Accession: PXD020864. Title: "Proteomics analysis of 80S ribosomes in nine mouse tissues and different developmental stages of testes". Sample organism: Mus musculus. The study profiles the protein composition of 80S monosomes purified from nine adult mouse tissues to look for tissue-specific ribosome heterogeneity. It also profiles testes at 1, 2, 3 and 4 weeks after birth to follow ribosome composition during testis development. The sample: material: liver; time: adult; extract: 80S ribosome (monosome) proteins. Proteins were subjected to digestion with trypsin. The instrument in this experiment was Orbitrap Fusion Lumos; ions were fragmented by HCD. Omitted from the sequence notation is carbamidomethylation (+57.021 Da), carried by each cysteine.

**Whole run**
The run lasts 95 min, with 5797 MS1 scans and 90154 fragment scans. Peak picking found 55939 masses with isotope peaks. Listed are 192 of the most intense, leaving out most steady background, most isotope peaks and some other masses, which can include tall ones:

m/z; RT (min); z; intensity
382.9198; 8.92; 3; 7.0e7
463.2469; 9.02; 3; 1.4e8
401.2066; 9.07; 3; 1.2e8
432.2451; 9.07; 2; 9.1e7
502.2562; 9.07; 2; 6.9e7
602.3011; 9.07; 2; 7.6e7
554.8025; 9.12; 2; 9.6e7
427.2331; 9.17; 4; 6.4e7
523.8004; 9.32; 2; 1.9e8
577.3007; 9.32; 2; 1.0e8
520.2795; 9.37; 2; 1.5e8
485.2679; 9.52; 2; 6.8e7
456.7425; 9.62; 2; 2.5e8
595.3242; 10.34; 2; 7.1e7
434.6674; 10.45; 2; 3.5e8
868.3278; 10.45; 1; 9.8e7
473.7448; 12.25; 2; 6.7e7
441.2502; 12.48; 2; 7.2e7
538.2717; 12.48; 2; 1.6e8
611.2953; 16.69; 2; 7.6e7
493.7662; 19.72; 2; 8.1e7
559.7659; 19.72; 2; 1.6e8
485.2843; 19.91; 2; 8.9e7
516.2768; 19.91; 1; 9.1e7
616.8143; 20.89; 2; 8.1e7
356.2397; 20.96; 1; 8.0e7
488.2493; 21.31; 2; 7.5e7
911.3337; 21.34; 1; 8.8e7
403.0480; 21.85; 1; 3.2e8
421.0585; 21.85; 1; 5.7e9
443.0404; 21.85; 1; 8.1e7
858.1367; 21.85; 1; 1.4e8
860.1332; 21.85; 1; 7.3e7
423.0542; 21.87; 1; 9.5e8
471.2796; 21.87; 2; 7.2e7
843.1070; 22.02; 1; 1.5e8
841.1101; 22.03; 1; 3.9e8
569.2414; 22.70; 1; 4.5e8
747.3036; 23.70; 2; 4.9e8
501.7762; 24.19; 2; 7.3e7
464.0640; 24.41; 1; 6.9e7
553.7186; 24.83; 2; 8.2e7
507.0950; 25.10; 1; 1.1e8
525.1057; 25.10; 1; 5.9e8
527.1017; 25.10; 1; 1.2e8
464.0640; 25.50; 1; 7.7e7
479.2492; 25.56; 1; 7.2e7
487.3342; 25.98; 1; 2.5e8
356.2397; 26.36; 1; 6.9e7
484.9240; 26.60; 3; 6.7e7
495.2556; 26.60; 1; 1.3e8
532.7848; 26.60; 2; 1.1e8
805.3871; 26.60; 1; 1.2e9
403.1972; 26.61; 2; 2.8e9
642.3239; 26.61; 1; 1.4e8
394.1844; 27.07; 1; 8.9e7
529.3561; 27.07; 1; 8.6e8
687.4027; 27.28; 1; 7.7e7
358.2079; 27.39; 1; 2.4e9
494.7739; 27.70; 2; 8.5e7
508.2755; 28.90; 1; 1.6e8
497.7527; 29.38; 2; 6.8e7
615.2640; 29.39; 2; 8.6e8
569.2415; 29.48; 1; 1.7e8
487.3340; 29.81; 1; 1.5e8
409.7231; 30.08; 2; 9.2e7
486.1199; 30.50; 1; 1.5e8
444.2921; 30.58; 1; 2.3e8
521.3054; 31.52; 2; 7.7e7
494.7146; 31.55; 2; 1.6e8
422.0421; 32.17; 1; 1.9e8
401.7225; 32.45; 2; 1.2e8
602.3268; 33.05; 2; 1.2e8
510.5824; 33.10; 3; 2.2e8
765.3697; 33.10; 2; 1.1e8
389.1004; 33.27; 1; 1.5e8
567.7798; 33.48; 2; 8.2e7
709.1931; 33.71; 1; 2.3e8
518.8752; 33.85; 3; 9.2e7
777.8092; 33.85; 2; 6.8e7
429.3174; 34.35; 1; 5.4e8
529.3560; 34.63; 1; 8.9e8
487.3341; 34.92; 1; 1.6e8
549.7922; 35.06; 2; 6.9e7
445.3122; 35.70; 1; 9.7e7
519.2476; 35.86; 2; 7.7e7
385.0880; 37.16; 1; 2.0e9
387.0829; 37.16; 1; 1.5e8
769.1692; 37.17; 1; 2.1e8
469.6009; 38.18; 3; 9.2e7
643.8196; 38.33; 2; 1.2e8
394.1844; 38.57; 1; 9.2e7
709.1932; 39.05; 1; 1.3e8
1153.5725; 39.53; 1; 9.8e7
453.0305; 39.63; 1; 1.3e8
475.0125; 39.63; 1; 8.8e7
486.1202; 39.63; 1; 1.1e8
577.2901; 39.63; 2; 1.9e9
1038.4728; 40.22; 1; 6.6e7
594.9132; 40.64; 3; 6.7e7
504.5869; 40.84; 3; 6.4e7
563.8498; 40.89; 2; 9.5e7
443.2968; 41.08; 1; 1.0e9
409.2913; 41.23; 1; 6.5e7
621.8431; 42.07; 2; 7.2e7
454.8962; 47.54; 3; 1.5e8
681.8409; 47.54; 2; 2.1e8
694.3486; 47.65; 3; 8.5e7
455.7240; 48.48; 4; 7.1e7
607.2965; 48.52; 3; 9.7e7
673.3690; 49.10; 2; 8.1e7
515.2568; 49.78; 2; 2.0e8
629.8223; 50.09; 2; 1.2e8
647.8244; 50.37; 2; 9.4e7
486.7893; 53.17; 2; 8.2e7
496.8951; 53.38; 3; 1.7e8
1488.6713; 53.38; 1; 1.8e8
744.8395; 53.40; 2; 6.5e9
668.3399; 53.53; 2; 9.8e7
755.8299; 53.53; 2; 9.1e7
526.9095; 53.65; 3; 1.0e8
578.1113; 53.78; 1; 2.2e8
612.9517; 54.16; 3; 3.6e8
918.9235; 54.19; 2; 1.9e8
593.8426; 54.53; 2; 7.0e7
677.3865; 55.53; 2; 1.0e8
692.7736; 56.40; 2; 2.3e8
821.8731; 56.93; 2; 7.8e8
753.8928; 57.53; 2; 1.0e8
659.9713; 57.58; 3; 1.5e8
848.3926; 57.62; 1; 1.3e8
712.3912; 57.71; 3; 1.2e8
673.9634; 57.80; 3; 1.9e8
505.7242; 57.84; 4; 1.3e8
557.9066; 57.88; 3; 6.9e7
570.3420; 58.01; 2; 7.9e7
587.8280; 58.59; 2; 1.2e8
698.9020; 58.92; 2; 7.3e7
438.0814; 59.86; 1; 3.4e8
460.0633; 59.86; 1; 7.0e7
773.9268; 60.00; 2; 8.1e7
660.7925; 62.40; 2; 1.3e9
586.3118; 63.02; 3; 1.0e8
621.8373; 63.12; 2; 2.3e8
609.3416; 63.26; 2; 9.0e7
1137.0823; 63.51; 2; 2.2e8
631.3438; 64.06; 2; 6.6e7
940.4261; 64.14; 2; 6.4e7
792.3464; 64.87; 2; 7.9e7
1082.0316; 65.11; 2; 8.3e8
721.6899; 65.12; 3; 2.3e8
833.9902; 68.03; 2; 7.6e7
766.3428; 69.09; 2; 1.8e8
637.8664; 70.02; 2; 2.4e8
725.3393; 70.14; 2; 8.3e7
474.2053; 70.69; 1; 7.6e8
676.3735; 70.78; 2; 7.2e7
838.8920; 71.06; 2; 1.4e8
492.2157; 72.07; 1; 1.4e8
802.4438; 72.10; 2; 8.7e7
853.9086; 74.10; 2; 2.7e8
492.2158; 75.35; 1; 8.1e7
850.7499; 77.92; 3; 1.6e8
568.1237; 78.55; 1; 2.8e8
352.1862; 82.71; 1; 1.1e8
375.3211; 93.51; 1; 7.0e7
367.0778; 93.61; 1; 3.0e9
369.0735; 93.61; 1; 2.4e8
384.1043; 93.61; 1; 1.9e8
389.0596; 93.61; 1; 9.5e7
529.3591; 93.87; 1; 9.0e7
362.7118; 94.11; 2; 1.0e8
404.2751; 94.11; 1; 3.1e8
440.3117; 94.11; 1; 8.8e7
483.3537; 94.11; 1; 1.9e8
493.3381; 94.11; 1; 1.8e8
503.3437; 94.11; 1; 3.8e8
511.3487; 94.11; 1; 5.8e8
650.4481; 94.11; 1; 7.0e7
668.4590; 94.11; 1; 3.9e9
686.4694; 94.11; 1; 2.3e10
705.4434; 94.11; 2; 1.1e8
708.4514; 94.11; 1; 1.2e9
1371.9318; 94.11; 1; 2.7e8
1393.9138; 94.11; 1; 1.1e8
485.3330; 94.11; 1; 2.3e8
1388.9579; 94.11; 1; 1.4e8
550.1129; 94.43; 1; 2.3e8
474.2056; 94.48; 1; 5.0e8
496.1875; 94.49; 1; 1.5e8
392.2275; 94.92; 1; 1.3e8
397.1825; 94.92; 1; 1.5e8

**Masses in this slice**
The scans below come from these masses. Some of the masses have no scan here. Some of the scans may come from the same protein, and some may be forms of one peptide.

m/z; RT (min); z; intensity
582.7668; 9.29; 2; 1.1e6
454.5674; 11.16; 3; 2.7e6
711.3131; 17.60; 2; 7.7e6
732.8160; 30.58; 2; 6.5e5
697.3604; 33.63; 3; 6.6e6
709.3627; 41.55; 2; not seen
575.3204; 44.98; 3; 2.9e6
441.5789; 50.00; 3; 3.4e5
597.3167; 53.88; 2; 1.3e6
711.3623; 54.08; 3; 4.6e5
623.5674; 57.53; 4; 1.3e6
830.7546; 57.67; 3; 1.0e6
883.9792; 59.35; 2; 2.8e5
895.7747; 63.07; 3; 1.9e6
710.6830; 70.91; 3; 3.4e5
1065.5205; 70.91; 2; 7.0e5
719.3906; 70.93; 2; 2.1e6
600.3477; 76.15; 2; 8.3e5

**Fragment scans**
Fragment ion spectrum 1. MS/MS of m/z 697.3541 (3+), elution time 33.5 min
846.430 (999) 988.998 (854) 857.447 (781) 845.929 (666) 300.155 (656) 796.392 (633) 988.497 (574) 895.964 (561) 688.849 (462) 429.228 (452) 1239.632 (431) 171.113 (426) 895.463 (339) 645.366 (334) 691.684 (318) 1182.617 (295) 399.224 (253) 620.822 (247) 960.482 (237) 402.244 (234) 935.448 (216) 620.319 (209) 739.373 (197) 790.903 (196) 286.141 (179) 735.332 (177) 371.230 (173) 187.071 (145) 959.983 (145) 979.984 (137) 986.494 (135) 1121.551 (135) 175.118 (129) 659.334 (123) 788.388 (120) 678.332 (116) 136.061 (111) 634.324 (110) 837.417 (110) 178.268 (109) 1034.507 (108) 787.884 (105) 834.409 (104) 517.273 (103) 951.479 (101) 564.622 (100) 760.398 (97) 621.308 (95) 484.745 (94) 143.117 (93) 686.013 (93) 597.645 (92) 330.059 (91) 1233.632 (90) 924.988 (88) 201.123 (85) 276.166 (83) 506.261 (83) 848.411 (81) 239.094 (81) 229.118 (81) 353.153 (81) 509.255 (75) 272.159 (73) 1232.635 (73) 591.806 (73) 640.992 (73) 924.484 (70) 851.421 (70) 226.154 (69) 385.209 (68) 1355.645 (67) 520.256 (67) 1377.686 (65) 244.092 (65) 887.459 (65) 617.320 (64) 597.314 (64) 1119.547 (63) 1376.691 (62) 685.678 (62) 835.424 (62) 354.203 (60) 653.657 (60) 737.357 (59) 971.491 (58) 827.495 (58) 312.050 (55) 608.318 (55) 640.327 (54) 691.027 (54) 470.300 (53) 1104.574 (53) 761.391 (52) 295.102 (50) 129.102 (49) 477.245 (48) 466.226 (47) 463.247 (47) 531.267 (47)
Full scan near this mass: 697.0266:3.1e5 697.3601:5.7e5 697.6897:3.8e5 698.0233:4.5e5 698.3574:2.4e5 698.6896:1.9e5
Proposed peptide: LGEVVNTHGPVEPDKDNIR as its M+1 isotope
Assignment confidence: fair
Competing matches: LGEVVN(deam)THGPVEPDKDNIR (speculative)
Either deamidation, or the instrument picked a heavier isotope.
Protein: Glycylpeptide N-tetradecanoyltransferase 1 (Nmt1, O70310), if the peptide is right
Fragment matches, taking the likeliest candidate: 175.118 [y1] | 402.244 [y3] | 517.273 [y4] | 645.366 [y5] | 760.398 [y6] | 857.447 [y7] | 429.228 [y7 2+] | 986.494 [y8] | 1182.617 [y10] | 591.806 [y10 2+] | 1239.632 [y11] | 620.319 [y11 2+] | 1376.691 [y12] | 688.849 [y12 2+] | 739.373 [y13 2+] | 796.392 [y14 2+] | 845.929 [y15 2+] | 895.463 [y16 2+] | 597.314 [y16 3+] | 959.983 [y17 2+] | 640.327 [y17 3+] | 988.497 [y18 2+] | 659.334 [y18 3+] | 171.113 [b2] | 300.155 [b3] | 399.224 [b4] | 1232.635 [b12] | 484.745 [y8-H2O 2+] | 787.884 [y14-NH3 2+] | 837.417 [y15-NH3 2+] | 951.479 [y17-NH3 2+] | 979.984 [y18-NH3 2+] | 143.117 [a2] | 272.159 [a3] | 371.230 [a4] | 691.027 [precursor-H2O 3+] | 187.071 [int GE] | 201.123 [int EV-CO] | 229.118 [int EV] | 286.141 [int GEV] | 385.209 [int GEVV] | 597.645 [y16 3+ 13C] | 620.822 [y11 2+ 13C] | 788.388 [y14-NH3 2+ 13C] | 846.430 [y15 2+ 13C] | 895.964 [y16 2+ 13C] | 960.482 [y17 2+ 13C] | 988.998 [y18 2+ 13C] | 1233.632 [b12 13C] | 1377.686 [y12 13C]

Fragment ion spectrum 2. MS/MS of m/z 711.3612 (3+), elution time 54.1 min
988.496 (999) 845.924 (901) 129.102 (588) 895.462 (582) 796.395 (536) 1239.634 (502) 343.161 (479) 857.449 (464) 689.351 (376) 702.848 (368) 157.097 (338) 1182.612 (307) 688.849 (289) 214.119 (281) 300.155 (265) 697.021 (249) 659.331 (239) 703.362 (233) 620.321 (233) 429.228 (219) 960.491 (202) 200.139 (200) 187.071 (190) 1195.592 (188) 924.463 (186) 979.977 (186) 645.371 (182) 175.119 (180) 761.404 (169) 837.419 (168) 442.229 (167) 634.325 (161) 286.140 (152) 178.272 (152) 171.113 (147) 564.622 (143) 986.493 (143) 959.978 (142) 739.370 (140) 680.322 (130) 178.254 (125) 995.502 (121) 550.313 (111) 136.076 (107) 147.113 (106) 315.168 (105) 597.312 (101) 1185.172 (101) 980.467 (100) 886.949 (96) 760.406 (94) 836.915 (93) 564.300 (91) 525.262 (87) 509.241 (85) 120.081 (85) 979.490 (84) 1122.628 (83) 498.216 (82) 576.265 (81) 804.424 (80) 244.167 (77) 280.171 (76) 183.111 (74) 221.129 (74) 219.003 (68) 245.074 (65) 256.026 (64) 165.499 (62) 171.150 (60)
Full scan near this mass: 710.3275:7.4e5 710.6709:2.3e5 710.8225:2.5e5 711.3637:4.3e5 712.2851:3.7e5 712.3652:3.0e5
Proposed peptide: (carb)-LGEVVNTHGPVEPDKDNIR
Assignment confidence: good
Protein: Glycylpeptide N-tetradecanoyltransferase 1 (Nmt1, O70310)
Fragment matches: 175.119 [y1] | 645.371 [y5] | 857.449 [y7] | 429.228 [y7 2+] | 986.493 [y8] | 1182.612 [y10] | 1239.634 [y11] | 620.321 [y11 2+] | 688.849 [y12 2+] | 739.370 [y13 2+] | 796.395 [y14 2+] | 845.924 [y15 2+] | 895.462 [y16 2+] | 597.312 [y16 3+] | 959.978 [y17 2+] | 988.496 [y18 2+] | 659.331 [y18 3+] | 157.097 [b1] | 214.119 [b2] | 343.161 [b3] | 442.229 [b4] | 979.490 [b18 2+] | 837.419 [y15-NH3 2+] | 886.949 [y16-NH3 2+] | 979.977 [y18-NH3 2+] | 129.102 [a1] | 315.168 [a3] | 187.071 [int GE] | 286.140 [int GEV] | 689.351 [y12 2+ 13C]

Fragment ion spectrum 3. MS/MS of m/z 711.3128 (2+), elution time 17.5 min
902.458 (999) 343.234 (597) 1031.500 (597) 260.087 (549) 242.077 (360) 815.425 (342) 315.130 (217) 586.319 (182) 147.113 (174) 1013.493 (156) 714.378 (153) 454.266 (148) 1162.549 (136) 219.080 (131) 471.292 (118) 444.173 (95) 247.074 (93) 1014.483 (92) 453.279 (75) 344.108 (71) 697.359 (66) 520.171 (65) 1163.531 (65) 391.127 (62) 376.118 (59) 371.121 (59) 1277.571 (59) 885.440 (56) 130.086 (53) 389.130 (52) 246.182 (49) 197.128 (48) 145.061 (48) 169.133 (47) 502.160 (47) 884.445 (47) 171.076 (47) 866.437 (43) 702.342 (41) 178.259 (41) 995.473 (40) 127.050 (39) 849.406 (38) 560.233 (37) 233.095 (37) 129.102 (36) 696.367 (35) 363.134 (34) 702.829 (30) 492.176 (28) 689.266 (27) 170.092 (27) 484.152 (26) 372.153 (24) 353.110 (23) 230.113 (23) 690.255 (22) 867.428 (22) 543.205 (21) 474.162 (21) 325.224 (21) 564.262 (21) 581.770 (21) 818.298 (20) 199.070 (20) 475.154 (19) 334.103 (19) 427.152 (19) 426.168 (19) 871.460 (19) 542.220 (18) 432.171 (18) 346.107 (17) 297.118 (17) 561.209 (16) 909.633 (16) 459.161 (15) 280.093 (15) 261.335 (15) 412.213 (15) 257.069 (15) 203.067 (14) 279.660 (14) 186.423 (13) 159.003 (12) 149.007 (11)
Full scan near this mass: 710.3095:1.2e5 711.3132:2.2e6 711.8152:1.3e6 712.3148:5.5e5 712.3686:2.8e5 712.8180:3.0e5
Proposed peptide: GSDMESTQDQPVK
Assignment confidence: firm
Protein: Glycylpeptide N-tetradecanoyltransferase 1 (Nmt1, O70310)
Fragment matches: 147.113 [y1] | 246.182 [y2] | 343.234 [y3] | 471.292 [y4] | 586.319 [y5] | 714.378 [y6] | 815.425 [y7] | 902.458 [y8] | 1031.500 [y9] | 1162.549 [y10] | 581.770 [y10 2+] | 1277.571 [y11] | 145.061 [b2] | 260.087 [b3] | 391.127 [b4] | 520.171 [b5] | 129.102 [y1-H2O] | 130.086 [y1-NH3] | 325.224 [y3-H2O] | 453.279 [y4-H2O] | 454.266 [y4-NH3] | 696.367 [y6-H2O] | 884.445 [y8-H2O] | 1013.493 [y9-H2O] | 1014.483 [y9-NH3] | 127.050 [b2-H2O] | 242.077 [b3-H2O] | 502.160 [b5-H2O] | 818.298 [b8-H2O] | 363.134 [a4] | 492.176 [a5] | 169.133 [int PV-CO] | 197.128 [int PV] | 203.067 [int SD] | 219.080 [int DM-CO] | 230.113 [int TQ] | 247.074 [int DM] | 372.153 [int QDQ] | 376.118 [int DME] | 432.171 [int STQD]

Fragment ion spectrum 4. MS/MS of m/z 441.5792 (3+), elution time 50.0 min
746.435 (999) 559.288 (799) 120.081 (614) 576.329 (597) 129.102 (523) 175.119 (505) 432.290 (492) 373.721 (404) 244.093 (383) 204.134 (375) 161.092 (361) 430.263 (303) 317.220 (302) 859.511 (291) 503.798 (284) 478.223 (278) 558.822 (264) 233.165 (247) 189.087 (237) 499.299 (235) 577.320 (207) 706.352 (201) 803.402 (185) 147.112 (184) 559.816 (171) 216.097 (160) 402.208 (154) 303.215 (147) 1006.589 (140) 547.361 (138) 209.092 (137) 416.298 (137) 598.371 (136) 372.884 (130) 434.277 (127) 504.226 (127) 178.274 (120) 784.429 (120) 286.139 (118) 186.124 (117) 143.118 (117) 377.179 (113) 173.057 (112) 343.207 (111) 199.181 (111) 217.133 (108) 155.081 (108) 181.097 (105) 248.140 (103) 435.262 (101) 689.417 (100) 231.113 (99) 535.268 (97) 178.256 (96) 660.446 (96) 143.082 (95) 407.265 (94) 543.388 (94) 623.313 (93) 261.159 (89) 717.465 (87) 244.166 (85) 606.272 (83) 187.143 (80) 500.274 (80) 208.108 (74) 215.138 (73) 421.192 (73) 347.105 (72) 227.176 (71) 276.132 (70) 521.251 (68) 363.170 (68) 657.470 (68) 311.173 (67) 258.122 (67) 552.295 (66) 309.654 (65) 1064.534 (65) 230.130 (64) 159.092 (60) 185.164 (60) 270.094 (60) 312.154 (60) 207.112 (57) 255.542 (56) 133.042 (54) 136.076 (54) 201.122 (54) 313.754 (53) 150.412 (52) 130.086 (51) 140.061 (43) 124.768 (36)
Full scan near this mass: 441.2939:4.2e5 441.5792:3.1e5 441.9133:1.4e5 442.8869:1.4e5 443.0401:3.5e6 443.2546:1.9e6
Proposed peptide: TSQFLGICIKR
Assignment confidence: firm
Protein: Large ribosomal subunit protein bL19m (Mrpl19, Q9D338)
Fragment matches: 175.119 [y1] | 303.215 [y2] | 416.298 [y3] | 576.329 [y4] | 689.417 [y5] | 746.435 [y6] | 373.721 [y6 2+] | 859.511 [y7] | 430.263 [y7 2+] | 1006.589 [y8] | 503.798 [y8 2+] | 189.087 [b2] | 559.288 [b5-H2O] | 161.092 [a2] | 363.170 [int SQF] | 120.081 [Imm-F] | 133.042 [Imm-C(cam)]

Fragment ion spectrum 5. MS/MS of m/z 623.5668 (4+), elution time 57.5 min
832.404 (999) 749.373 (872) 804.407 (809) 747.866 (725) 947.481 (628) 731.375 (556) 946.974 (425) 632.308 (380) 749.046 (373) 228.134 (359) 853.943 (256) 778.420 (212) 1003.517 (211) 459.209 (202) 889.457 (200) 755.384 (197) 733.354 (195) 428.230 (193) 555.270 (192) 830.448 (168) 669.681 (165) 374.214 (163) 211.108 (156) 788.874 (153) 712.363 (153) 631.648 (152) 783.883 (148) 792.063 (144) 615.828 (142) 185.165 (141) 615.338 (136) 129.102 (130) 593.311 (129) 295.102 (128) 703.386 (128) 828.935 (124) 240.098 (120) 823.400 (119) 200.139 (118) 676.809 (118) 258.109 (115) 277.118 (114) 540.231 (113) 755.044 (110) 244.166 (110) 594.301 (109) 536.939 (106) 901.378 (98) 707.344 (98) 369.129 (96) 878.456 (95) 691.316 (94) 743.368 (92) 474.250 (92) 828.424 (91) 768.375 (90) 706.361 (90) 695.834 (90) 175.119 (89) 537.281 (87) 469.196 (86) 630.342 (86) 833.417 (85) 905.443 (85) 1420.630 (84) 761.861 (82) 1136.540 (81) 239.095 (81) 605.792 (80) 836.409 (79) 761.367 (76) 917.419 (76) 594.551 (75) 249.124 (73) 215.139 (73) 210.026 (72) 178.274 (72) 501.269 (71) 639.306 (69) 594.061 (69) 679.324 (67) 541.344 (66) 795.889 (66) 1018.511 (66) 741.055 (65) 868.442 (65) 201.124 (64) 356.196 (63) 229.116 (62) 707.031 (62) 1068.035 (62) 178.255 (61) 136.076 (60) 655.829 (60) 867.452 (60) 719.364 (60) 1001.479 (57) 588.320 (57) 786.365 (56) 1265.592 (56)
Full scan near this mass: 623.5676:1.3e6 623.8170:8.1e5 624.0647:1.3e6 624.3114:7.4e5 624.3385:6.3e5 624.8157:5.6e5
Proposed peptide: VQQEIDAVIGQVRHPEMADQAR as its M+1 isotope
Assignment confidence: firm
Protein: Cytochrome P450 2D10 (Cyp2d10, P24456)
Fragment matches: 175.119 [y1] | 374.214 [y3] | 691.316 [y6] | 917.419 [y8] | 459.209 [y8 2+] | 605.792 [y10 2+] | 719.364 [y12 2+] | 747.866 [y13 2+] | 804.407 [y14 2+] | 853.943 [y15 2+] | 889.457 [y16 2+] | 593.311 [y16 3+] | 946.974 [y17 2+] | 631.648 [y17 3+] | 1003.517 [y18 2+] | 1068.035 [y19 2+] | 712.363 [y19 3+] | 755.044 [y20 3+] | 228.134 [b2] | 356.196 [b3] | 706.361 [b19 3+] | 749.046 [b20 3+] | 795.889 [y14-NH3 2+] | 211.108 [b2-NH3] | 778.420 [b14-H2O 2+] | 200.139 [a2] | 749.373 [b20 3+ 13C] | 755.384 [y20 3+ 13C] | 947.481 [y17 2+ 13C]

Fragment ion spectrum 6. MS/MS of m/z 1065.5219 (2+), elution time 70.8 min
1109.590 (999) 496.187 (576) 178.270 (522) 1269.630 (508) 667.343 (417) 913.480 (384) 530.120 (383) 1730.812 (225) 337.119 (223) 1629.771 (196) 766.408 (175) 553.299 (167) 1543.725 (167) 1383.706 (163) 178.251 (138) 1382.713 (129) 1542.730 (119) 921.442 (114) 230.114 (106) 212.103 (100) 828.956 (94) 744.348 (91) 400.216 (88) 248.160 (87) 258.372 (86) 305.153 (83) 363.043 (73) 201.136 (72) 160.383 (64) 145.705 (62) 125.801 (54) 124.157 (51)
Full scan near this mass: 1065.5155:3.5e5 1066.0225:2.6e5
Proposed peptide: TGIQTSCLCPVFVNTGFTK
Assignment confidence: firm
Protein: 17-beta-hydroxysteroid dehydrogenase 13 (Hsd17b13, Q8VCR2)
Fragment matches: 248.160 [y2] | 553.299 [y5] | 667.343 [y6] | 766.408 [y7] | 913.480 [y8] | 1109.590 [y10] | 1269.630 [y11] | 1382.713 [y12] | 1542.730 [y13] | 1629.771 [y14] | 1730.812 [y15] | 400.216 [b4] | 921.442 [y16-NH3 2+] | 212.103 [int QT-H2O] | 230.114 [int QT] | 1383.706 [y12 13C] | 1543.725 [y13 13C]

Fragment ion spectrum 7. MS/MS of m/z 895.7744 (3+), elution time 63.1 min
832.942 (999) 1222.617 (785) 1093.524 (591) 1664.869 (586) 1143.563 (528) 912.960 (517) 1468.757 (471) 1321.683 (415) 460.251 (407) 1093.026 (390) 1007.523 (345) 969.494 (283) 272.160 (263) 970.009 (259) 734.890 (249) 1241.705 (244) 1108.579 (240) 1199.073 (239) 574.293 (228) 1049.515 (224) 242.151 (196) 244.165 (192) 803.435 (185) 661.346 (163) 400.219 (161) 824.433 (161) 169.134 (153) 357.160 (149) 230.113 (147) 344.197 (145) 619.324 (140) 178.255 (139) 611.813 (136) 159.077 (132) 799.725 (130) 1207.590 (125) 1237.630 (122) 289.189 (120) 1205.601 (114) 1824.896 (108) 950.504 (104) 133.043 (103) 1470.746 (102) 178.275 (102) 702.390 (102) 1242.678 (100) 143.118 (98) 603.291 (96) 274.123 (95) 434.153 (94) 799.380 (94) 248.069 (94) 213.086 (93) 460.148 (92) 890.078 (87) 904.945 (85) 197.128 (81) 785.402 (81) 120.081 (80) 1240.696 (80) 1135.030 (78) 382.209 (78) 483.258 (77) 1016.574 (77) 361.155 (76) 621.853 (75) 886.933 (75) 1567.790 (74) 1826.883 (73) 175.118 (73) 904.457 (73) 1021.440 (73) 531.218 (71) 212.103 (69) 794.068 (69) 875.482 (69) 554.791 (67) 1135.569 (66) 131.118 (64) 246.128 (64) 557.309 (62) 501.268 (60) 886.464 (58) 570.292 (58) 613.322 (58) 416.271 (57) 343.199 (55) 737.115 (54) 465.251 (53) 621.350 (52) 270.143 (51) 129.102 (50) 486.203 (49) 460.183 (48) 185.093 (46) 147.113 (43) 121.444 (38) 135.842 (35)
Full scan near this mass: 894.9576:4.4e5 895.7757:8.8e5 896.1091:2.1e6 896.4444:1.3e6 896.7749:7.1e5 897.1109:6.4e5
Compared with scan 6, this peptide measures about 555.27 Da heavier. Shared peaks include that scan's b4. Moved by the same mass: scan 6's y2 to 803.435 (y7 here), y5 to 1108.579 (y10 here), y6 to 1222.617 (y11 here), y7 to 1321.683 (y12 here), y8 to 1468.757 (y13 here).
Proposed peptide: TGIQTSCLCPVFVNTGFTKNPSTR
Assignment confidence: firm
Protein: 17-beta-hydroxysteroid dehydrogenase 13 (Hsd17b13, Q8VCR2)
Fragment matches: 175.118 [y1] | 460.251 [y4] | 574.293 [y5] | 702.390 [y6] | 803.435 [y7] | 950.504 [y8] | 1007.523 [y9] | 1108.579 [y10] | 554.791 [y10 2+] | 1222.617 [y11] | 611.813 [y11 2+] | 1321.683 [y12] | 661.346 [y12 2+] | 1468.757 [y13] | 734.890 [y13 2+] | 1664.869 [y15] | 832.942 [y15 2+] | 1824.896 [y16] | 912.960 [y16 2+] | 969.494 [y17 2+] | 1049.515 [y18 2+] | 1093.026 [y19 2+] | 1143.563 [y20 2+] | 1207.590 [y21 2+] | 159.077 [b2] | 272.160 [b3] | 400.219 [b4] | 501.268 [b5] | 1021.440 [b9] | 603.291 [y11-NH3 2+] | 824.433 [y15-NH3 2+] | 1135.030 [y20-NH3 2+] | 1199.073 [y21-NH3 2+] | 382.209 [b4-H2O] | 483.258 [b5-H2O] | 570.292 [b6-H2O] | 244.165 [a3] | 169.134 [int PV-CO] | 185.093 [int PS] | 197.128 [int PV] | 212.103 [int NP] | 230.113 [int QT] | 242.151 [int IQ] | 246.128 [int CL-CO] | 248.069 [int SC] | 274.123 [int CL] | 343.199 [int IQT] | 344.197 [int PVF] | 357.160 [int CPV] | 361.155 [int SCL] | 434.153 [int CLC] | 557.309 [int PVFVN] | 120.081 [Imm-F] | 133.043 [Imm-C(cam)] | 1093.524 [y19 2+ 13C]

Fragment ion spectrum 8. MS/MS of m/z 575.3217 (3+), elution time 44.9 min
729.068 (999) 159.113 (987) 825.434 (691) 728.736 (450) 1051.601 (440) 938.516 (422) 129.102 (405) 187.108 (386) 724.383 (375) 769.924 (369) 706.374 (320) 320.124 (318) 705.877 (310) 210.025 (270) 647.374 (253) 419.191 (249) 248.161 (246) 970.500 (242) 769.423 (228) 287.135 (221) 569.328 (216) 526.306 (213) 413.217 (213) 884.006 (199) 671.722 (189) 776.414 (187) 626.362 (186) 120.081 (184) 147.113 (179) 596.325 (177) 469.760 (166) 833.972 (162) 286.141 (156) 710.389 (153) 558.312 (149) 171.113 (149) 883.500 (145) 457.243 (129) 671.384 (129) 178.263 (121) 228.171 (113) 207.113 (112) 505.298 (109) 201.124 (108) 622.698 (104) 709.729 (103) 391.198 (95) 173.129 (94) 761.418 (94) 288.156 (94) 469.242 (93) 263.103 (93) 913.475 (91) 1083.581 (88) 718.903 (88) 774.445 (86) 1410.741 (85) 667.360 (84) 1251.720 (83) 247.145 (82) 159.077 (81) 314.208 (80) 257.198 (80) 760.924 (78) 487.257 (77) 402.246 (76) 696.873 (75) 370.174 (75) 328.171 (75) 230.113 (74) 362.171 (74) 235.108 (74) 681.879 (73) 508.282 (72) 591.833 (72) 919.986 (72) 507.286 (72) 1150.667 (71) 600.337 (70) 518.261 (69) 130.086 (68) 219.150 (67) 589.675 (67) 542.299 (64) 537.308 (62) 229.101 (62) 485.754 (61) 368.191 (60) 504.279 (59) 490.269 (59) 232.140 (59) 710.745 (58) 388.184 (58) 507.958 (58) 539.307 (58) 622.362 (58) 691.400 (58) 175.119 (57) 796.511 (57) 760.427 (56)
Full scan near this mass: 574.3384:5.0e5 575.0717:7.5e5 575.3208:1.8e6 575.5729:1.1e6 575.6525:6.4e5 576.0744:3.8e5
Proposed peptide: SVTGQTVLITGAGHGIGR
Assignment confidence: firm
Protein: 17-beta-hydroxysteroid dehydrogenase 13 (Hsd17b13, Q8VCR2)
Fragment matches: 175.119 [y1] | 232.140 [y2] | 402.246 [y4] | 539.307 [y5] | 596.325 [y6] | 667.360 [y7] | 724.383 [y8] | 825.434 [y9] | 413.217 [y9 2+] | 938.516 [y10] | 469.760 [y10 2+] | 1051.601 [y11] | 526.306 [y11 2+] | 1150.667 [y12] | 1251.720 [y13] | 626.362 [y13 2+] | 718.903 [y15 2+] | 769.423 [y16 2+] | 187.108 [b2] | 288.156 [b3] | 681.879 [y14-NH3 2+] | 710.389 [y15-NH3 2+] | 760.427 [y16-H2O 2+] | 159.113 [a2] | 230.113 [int TGA] | 287.135 [int TGQ] | 314.208 [int TVL] | 388.184 [int TGQT] | 760.924 [y16-H2O 2+ 13C] | 761.418 [y16-H2O 2+ 13C2] | 769.924 [y16 2+ 13C]

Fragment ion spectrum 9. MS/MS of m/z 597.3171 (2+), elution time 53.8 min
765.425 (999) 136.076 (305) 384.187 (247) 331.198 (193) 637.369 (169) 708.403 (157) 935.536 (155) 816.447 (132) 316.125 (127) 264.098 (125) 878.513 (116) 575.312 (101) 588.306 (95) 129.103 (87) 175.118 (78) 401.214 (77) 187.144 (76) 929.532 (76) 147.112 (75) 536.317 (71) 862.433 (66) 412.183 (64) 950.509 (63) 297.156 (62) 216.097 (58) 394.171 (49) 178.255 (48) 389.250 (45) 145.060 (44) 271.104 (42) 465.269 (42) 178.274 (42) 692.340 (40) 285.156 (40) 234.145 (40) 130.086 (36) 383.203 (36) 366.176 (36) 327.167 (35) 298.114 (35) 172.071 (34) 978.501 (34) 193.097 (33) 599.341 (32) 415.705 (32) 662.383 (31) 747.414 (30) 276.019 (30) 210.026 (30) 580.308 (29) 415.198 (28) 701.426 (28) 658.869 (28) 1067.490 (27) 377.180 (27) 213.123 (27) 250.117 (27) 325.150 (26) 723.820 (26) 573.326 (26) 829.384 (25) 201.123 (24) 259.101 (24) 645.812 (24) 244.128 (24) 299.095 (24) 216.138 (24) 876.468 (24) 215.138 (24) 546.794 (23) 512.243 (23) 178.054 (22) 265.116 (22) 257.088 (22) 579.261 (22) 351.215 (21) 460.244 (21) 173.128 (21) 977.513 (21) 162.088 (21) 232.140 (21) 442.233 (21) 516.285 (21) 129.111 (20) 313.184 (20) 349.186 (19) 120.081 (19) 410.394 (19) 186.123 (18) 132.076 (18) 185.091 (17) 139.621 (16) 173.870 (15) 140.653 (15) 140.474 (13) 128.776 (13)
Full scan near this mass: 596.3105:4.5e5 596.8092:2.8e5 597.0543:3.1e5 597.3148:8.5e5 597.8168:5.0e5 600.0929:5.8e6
Proposed peptide: SGNGLGATFTLR
Assignment confidence: firm
Protein: Large ribosomal subunit protein bL19m (Mrpl19, Q9D338)
Fragment matches: 175.118 [y1] | 389.250 [y3] | 536.317 [y4] | 637.369 [y5] | 708.403 [y6] | 765.425 [y7] | 878.513 [y8] | 935.536 [y9] | 145.060 [b2] | 259.101 [b3] | 316.125 [b4] | 747.414 [y7-H2O] | 516.285 [y10-H2O 2+] | 298.114 [b4-H2O] | 299.095 [b4-NH3] | 412.183 [b5-NH3] | 588.306 [precursor-H2O 2+] | 285.156 [int NGL] | 377.180 [int GATF] | 120.081 [Imm-F]

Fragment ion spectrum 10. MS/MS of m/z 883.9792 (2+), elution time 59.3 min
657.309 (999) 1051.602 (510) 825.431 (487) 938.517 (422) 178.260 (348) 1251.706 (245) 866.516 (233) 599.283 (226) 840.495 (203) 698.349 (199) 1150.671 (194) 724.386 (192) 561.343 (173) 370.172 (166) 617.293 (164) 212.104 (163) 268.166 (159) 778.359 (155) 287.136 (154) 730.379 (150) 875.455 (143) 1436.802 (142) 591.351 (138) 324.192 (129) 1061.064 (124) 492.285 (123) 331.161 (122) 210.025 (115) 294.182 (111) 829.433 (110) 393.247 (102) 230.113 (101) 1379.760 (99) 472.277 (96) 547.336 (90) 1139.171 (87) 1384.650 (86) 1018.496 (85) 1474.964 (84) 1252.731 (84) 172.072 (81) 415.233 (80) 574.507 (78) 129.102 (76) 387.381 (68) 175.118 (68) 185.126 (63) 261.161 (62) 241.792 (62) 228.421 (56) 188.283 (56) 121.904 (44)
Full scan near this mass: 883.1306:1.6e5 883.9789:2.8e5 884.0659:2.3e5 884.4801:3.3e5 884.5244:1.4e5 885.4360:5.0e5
Compared with scan 8, the neutral mass is about 43.00 Da heavier. The peaks in common include scan 8's y1, y8, y9, y10, y11, y12 and y13. Moved by the same mass: scan 8's b2 to 230.113, b3 to 331.161.
Proposed peptide: (carb)-SVTGQTVLITGAGHGIGR
Assignment confidence: good
Protein: 17-beta-hydroxysteroid dehydrogenase 13 (Hsd17b13, Q8VCR2)
Fragment matches: 175.118 [y1] | 724.386 [y8] | 825.431 [y9] | 938.517 [y10] | 1051.602 [y11] | 1150.671 [y12] | 1251.706 [y13] | 1379.760 [y14] | 1436.802 [y15] | 230.113 [b2] | 331.161 [b3] | 617.293 [b6] | 829.433 [b8] | 212.104 [b2-H2O] | 370.172 [b4-H2O] | 599.283 [b6-H2O] | 698.349 [b7-H2O] | 875.455 [precursor-NH3 2+] | 287.136 [int TGQ]

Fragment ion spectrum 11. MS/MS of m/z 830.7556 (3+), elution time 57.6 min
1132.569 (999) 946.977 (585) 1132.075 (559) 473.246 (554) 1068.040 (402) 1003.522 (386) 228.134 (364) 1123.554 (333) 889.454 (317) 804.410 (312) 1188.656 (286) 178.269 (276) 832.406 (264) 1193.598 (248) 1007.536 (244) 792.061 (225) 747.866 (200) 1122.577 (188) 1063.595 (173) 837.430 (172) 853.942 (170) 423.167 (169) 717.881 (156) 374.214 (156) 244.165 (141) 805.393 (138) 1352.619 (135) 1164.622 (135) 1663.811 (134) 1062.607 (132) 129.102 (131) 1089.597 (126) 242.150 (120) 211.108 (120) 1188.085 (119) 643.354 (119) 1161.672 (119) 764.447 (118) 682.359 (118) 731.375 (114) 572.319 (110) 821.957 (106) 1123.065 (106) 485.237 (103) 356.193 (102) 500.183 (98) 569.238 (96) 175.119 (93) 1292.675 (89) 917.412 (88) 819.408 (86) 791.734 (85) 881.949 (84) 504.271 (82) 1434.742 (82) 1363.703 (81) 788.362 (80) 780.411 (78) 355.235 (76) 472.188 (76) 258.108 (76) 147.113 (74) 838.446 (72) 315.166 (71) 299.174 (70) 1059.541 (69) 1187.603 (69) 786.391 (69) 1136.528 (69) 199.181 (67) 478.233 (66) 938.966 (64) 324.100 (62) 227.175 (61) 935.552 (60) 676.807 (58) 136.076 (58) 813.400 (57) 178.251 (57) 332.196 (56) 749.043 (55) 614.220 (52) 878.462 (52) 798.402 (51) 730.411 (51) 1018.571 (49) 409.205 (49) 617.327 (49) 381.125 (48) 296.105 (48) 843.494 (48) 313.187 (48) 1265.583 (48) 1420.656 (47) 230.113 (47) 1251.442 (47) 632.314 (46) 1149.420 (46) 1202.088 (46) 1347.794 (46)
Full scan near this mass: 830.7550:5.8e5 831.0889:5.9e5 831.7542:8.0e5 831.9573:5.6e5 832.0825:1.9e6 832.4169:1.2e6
Proposed peptide: VQQEIDAVIGQVRHPEMADQAR
Assignment confidence: firm
Protein: Cytochrome P450 2D10 (Cyp2d10, P24456)
Fragment matches: 175.119 [y1] | 374.214 [y3] | 917.412 [y8] | 747.866 [y13 2+] | 804.410 [y14 2+] | 853.942 [y15 2+] | 889.454 [y16 2+] | 946.977 [y17 2+] | 1003.522 [y18 2+] | 1068.040 [y19 2+] | 1132.075 [y20 2+] | 228.134 [b2] | 356.193 [b3] | 485.237 [b4] | 1123.065 [b20 2+] | 1420.656 [y12-NH3] | 1059.541 [y19-NH3 2+] | 1123.554 [y20-NH3 2+] | 211.108 [b2-NH3] | 299.174 [int IGQ] | 1132.569 [y20 2+ 13C]
Probable co-eluting peptide: LLAGLADGLGHAVPNSR, charge 2, m/z 830.96; its peaks: 227.175 [b2] | 355.235 [b4] | 473.246 [y4] | 572.319 [y5] | 643.354 [y6] | 780.411 [y7] | 837.430 [y8] | 1007.536 [y10] | 1018.571 [b11] | 1193.598 [y12] | 1363.703 [y14] | 1434.742 [y15]

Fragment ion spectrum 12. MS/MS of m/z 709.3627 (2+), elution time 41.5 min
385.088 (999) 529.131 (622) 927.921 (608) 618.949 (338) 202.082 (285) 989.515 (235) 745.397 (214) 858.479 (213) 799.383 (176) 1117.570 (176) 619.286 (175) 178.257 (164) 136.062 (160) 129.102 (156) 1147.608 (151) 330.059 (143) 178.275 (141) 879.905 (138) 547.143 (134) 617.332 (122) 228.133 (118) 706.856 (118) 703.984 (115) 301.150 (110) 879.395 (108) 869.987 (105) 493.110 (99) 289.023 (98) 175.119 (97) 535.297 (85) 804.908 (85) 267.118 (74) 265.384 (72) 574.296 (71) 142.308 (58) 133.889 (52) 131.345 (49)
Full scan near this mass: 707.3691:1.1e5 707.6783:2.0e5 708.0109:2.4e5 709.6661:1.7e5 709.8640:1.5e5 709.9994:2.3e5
Proposed peptide: SNVQMLQSNLQR
Assignment confidence: firm
Protein: C-type lectin domain family 4 member F (Clec4f, P70194)
Fragment matches: 175.119 [y1] | 617.332 [y5] | 745.397 [y6] | 858.479 [y7] | 989.515 [y8] | 1117.570 [y9] | 202.082 [b2] | 301.150 [b3]

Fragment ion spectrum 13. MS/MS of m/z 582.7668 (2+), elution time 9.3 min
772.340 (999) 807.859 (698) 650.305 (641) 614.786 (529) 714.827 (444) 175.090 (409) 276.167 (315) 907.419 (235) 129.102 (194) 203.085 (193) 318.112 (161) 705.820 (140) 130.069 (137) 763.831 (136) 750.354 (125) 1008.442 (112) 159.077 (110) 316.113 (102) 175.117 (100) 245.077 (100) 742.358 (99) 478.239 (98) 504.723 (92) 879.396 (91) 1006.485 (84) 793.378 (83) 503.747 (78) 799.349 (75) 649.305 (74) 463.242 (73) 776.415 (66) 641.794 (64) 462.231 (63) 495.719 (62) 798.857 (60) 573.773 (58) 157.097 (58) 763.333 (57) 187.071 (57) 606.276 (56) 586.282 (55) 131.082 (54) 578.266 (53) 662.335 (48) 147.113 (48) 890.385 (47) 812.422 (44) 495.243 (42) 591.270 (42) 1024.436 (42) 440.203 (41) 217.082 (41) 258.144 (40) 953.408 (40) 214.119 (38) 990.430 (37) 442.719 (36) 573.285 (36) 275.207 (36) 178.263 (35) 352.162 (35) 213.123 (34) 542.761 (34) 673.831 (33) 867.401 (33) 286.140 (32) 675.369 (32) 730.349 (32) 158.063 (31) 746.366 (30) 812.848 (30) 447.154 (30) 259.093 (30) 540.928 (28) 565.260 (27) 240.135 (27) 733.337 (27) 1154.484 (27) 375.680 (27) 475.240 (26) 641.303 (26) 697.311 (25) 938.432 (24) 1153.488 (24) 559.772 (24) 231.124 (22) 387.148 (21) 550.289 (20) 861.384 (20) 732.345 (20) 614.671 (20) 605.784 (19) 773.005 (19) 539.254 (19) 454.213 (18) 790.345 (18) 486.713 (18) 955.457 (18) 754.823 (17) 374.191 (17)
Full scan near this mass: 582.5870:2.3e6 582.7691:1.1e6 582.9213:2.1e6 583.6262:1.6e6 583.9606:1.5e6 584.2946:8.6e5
Proposed peptide: GVEETADKCR
Assignment confidence: good
Protein: 17-beta-hydroxysteroid dehydrogenase 13 (Hsd17b13, Q8VCR2)
Fragment matches: 175.117 [y1] | 463.242 [y3] | 578.266 [y4] | 649.305 [y5] | 750.354 [y6] | 375.680 [y6 2+] | 879.396 [y7] | 440.203 [y7 2+] | 1008.442 [y8] | 504.723 [y8 2+] | 157.097 [b2] | 286.140 [b3] | 990.430 [b9] | 495.719 [b9 2+] | 732.345 [y6-H2O] | 733.337 [y6-NH3] | 861.384 [y7-H2O] | 486.713 [b9-H2O 2+] | 129.102 [a2] | 258.144 [a3] | 573.773 [precursor-H2O 2+]
Probable co-eluting peptide: MADEAGSEAHREGETR, charge 3, m/z 582.59; its peaks: 203.085 [b2] | 276.167 [y2] | 318.112 [b3] | 447.154 [b4] | 462.231 [y4] | 591.270 [y5]

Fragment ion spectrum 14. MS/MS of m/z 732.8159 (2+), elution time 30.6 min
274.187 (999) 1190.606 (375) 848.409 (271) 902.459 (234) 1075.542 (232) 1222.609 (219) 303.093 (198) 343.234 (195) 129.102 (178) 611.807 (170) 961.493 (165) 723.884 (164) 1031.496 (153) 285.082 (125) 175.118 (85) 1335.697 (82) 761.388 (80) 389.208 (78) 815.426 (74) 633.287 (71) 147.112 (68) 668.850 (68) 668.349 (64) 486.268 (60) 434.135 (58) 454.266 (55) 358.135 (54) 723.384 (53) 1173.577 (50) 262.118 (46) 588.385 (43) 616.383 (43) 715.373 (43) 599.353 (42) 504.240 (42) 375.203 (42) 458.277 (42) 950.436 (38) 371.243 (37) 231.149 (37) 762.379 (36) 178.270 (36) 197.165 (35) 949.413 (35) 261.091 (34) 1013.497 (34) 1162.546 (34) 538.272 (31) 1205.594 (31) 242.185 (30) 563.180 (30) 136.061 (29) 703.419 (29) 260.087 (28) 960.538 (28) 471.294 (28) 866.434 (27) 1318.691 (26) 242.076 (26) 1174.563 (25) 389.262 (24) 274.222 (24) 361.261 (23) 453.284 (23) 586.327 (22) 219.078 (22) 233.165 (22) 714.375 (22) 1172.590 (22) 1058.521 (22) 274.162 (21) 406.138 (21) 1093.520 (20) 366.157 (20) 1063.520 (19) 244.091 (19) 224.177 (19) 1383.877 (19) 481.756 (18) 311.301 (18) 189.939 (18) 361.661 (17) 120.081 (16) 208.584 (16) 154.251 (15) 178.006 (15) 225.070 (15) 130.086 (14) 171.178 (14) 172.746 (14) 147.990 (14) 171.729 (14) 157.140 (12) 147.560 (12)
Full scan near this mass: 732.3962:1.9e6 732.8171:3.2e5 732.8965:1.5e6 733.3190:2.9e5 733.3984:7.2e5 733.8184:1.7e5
Compared with scan 3, this peptide measures about 43.01 Da heavier. Shared peaks include that scan's y3, y4, y5, y6, y7, y8, y9 and y10. Moved by the same mass: scan 3's b3 to 303.093, b4 to 434.135, b5 to 563.180.
Proposed peptide: (carb)-GSDMESTQDQPVK
Assignment confidence: good
Protein: Glycylpeptide N-tetradecanoyltransferase 1 (Nmt1, O70310)
Fragment matches: 147.112 [y1] | 343.234 [y3] | 471.294 [y4] | 586.327 [y5] | 714.375 [y6] | 815.426 [y7] | 902.459 [y8] | 1031.496 [y9] | 1162.546 [y10] | 303.093 [b3] | 434.135 [b4] | 563.180 [b5] | 129.102 [y1-H2O] | 130.086 [y1-NH3] | 453.284 [y4-H2O] | 454.266 [y4-NH3] | 1013.497 [y9-H2O] | 285.082 [b3-H2O] | 406.138 [a4]

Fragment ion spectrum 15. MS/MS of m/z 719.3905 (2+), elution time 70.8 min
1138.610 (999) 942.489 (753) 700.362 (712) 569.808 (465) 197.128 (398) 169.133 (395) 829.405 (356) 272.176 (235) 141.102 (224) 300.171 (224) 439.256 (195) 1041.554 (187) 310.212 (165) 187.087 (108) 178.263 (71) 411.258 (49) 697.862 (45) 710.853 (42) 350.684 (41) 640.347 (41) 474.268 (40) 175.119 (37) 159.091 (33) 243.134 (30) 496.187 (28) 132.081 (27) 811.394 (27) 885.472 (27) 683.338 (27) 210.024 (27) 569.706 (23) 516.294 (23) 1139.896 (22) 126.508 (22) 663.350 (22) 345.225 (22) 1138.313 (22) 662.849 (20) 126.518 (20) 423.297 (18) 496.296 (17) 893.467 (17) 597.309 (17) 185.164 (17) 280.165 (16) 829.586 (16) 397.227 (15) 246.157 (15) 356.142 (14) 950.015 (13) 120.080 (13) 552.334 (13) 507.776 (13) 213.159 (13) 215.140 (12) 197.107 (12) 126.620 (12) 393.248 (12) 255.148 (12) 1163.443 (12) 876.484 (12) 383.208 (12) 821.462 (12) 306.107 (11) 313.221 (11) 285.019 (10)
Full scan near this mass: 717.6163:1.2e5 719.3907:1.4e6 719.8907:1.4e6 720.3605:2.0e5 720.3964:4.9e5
Proposed peptide: LWPVLEPEEVAR
Assignment confidence: firm
Protein: 17-beta-hydroxysteroid dehydrogenase 13 (Hsd17b13, Q8VCR2)
Fragment matches: 175.119 [y1] | 246.157 [y2] | 345.225 [y3] | 474.268 [y4] | 700.362 [y6] | 350.684 [y6 2+] | 829.405 [y7] | 942.489 [y8] | 1041.554 [y9] | 1138.610 [y10] | 569.808 [y10 2+] | 662.849 [y11 2+] | 300.171 [b2] | 397.227 [b3] | 496.296 [b4] | 683.338 [y6-NH3] | 811.394 [y7-H2O] | 272.176 [a2] | 169.133 [int PV-CO] | 185.164 [int VL-CO] | 197.128 [int PV] | 213.159 [int VL] | 215.140 [int LE-CO] | 243.134 [int LE] | 310.212 [int PVL] | 383.208 [int WPV] | 439.256 [int PVLE] | 159.091 [Imm-W] | 663.350 [y11 2+ 13C]

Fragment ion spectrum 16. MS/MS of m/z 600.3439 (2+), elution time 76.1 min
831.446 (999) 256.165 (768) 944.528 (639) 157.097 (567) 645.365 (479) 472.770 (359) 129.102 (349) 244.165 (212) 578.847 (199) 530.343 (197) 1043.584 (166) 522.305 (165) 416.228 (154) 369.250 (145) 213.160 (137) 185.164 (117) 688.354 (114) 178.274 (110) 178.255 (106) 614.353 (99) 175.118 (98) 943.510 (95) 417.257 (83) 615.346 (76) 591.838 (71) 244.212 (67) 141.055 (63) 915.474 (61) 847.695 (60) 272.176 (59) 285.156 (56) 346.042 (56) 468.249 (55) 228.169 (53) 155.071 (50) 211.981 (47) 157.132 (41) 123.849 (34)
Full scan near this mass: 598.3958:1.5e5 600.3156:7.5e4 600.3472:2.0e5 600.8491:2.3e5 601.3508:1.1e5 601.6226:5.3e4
Proposed peptide: (carb)-LVLWDINKR
Assignment confidence: good
Protein: 17-beta-hydroxysteroid dehydrogenase 13 (Hsd17b13, Q8VCR2)
Fragment matches: 175.118 [y1] | 417.257 [y3] | 530.343 [y4] | 645.365 [y5] | 831.446 [y6] | 416.228 [y6 2+] | 944.528 [y7] | 472.770 [y7 2+] | 1043.584 [y8] | 522.305 [y8 2+] | 157.097 [b1] | 256.165 [b2] | 369.250 [b3] | 129.102 [a1] | 228.169 [a2] | 591.838 [precursor-NH3 2+] | 185.164 [int VL-CO] | 213.160 [int VL]

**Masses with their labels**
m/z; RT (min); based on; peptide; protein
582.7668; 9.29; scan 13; GVEETADKCR; Hsd17b13
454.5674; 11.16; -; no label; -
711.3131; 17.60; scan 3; GSDMESTQDQPVK; Nmt1
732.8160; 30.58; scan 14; (carb)-GSDMESTQDQPVK; Nmt1
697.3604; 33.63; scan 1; LGEVVNTHGPVEPDKDNIR as its M+1 isotope (uncertain); Nmt1, if the peptide is right
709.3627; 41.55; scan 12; SNVQMLQSNLQR; Clec4f
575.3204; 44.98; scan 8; SVTGQTVLITGAGHGIGR; Hsd17b13
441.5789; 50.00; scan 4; TSQFLGICIKR; Mrpl19
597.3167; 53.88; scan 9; SGNGLGATFTLR; Mrpl19
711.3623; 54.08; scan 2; (carb)-LGEVVNTHGPVEPDKDNIR; Nmt1
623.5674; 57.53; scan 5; VQQEIDAVIGQVRHPEMADQAR as its M+1 isotope; Cyp2d10
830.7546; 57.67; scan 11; VQQEIDAVIGQVRHPEMADQAR; Cyp2d10
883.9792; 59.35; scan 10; (carb)-SVTGQTVLITGAGHGIGR; Hsd17b13
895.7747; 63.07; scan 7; TGIQTSCLCPVFVNTGFTKNPSTR; Hsd17b13
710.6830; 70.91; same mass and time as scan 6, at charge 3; TGIQTSCLCPVFVNTGFTK; Hsd17b13
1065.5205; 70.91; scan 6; TGIQTSCLCPVFVNTGFTK; Hsd17b13
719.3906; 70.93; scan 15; LWPVLEPEEVAR; Hsd17b13
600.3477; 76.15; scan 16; (carb)-LVLWDINKR; Hsd17b13

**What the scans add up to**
- Scans 2, 3 and 14: 2 peptides of Glycylpeptide N-tetradecanoyltransferase 1 (Nmt1, O70310). These scans cover residues 68-80 and 128-146 of its 496 residues. Scan 1 may belong here too.
- Scans 4 and 9: 2 peptides of Large ribosomal subunit protein bL19m (Mrpl19, Q9D338). These scans cover residues 130-152 of its 292 residues.
- Scans 6, 7, 8, 10, 13, 15 and 16: 6 peptides of 17-beta-hydroxysteroid dehydrogenase 13 (Hsd17b13, Q8VCR2). These scans cover residues 33-50, 63-81 and 209-244 of its 304 residues.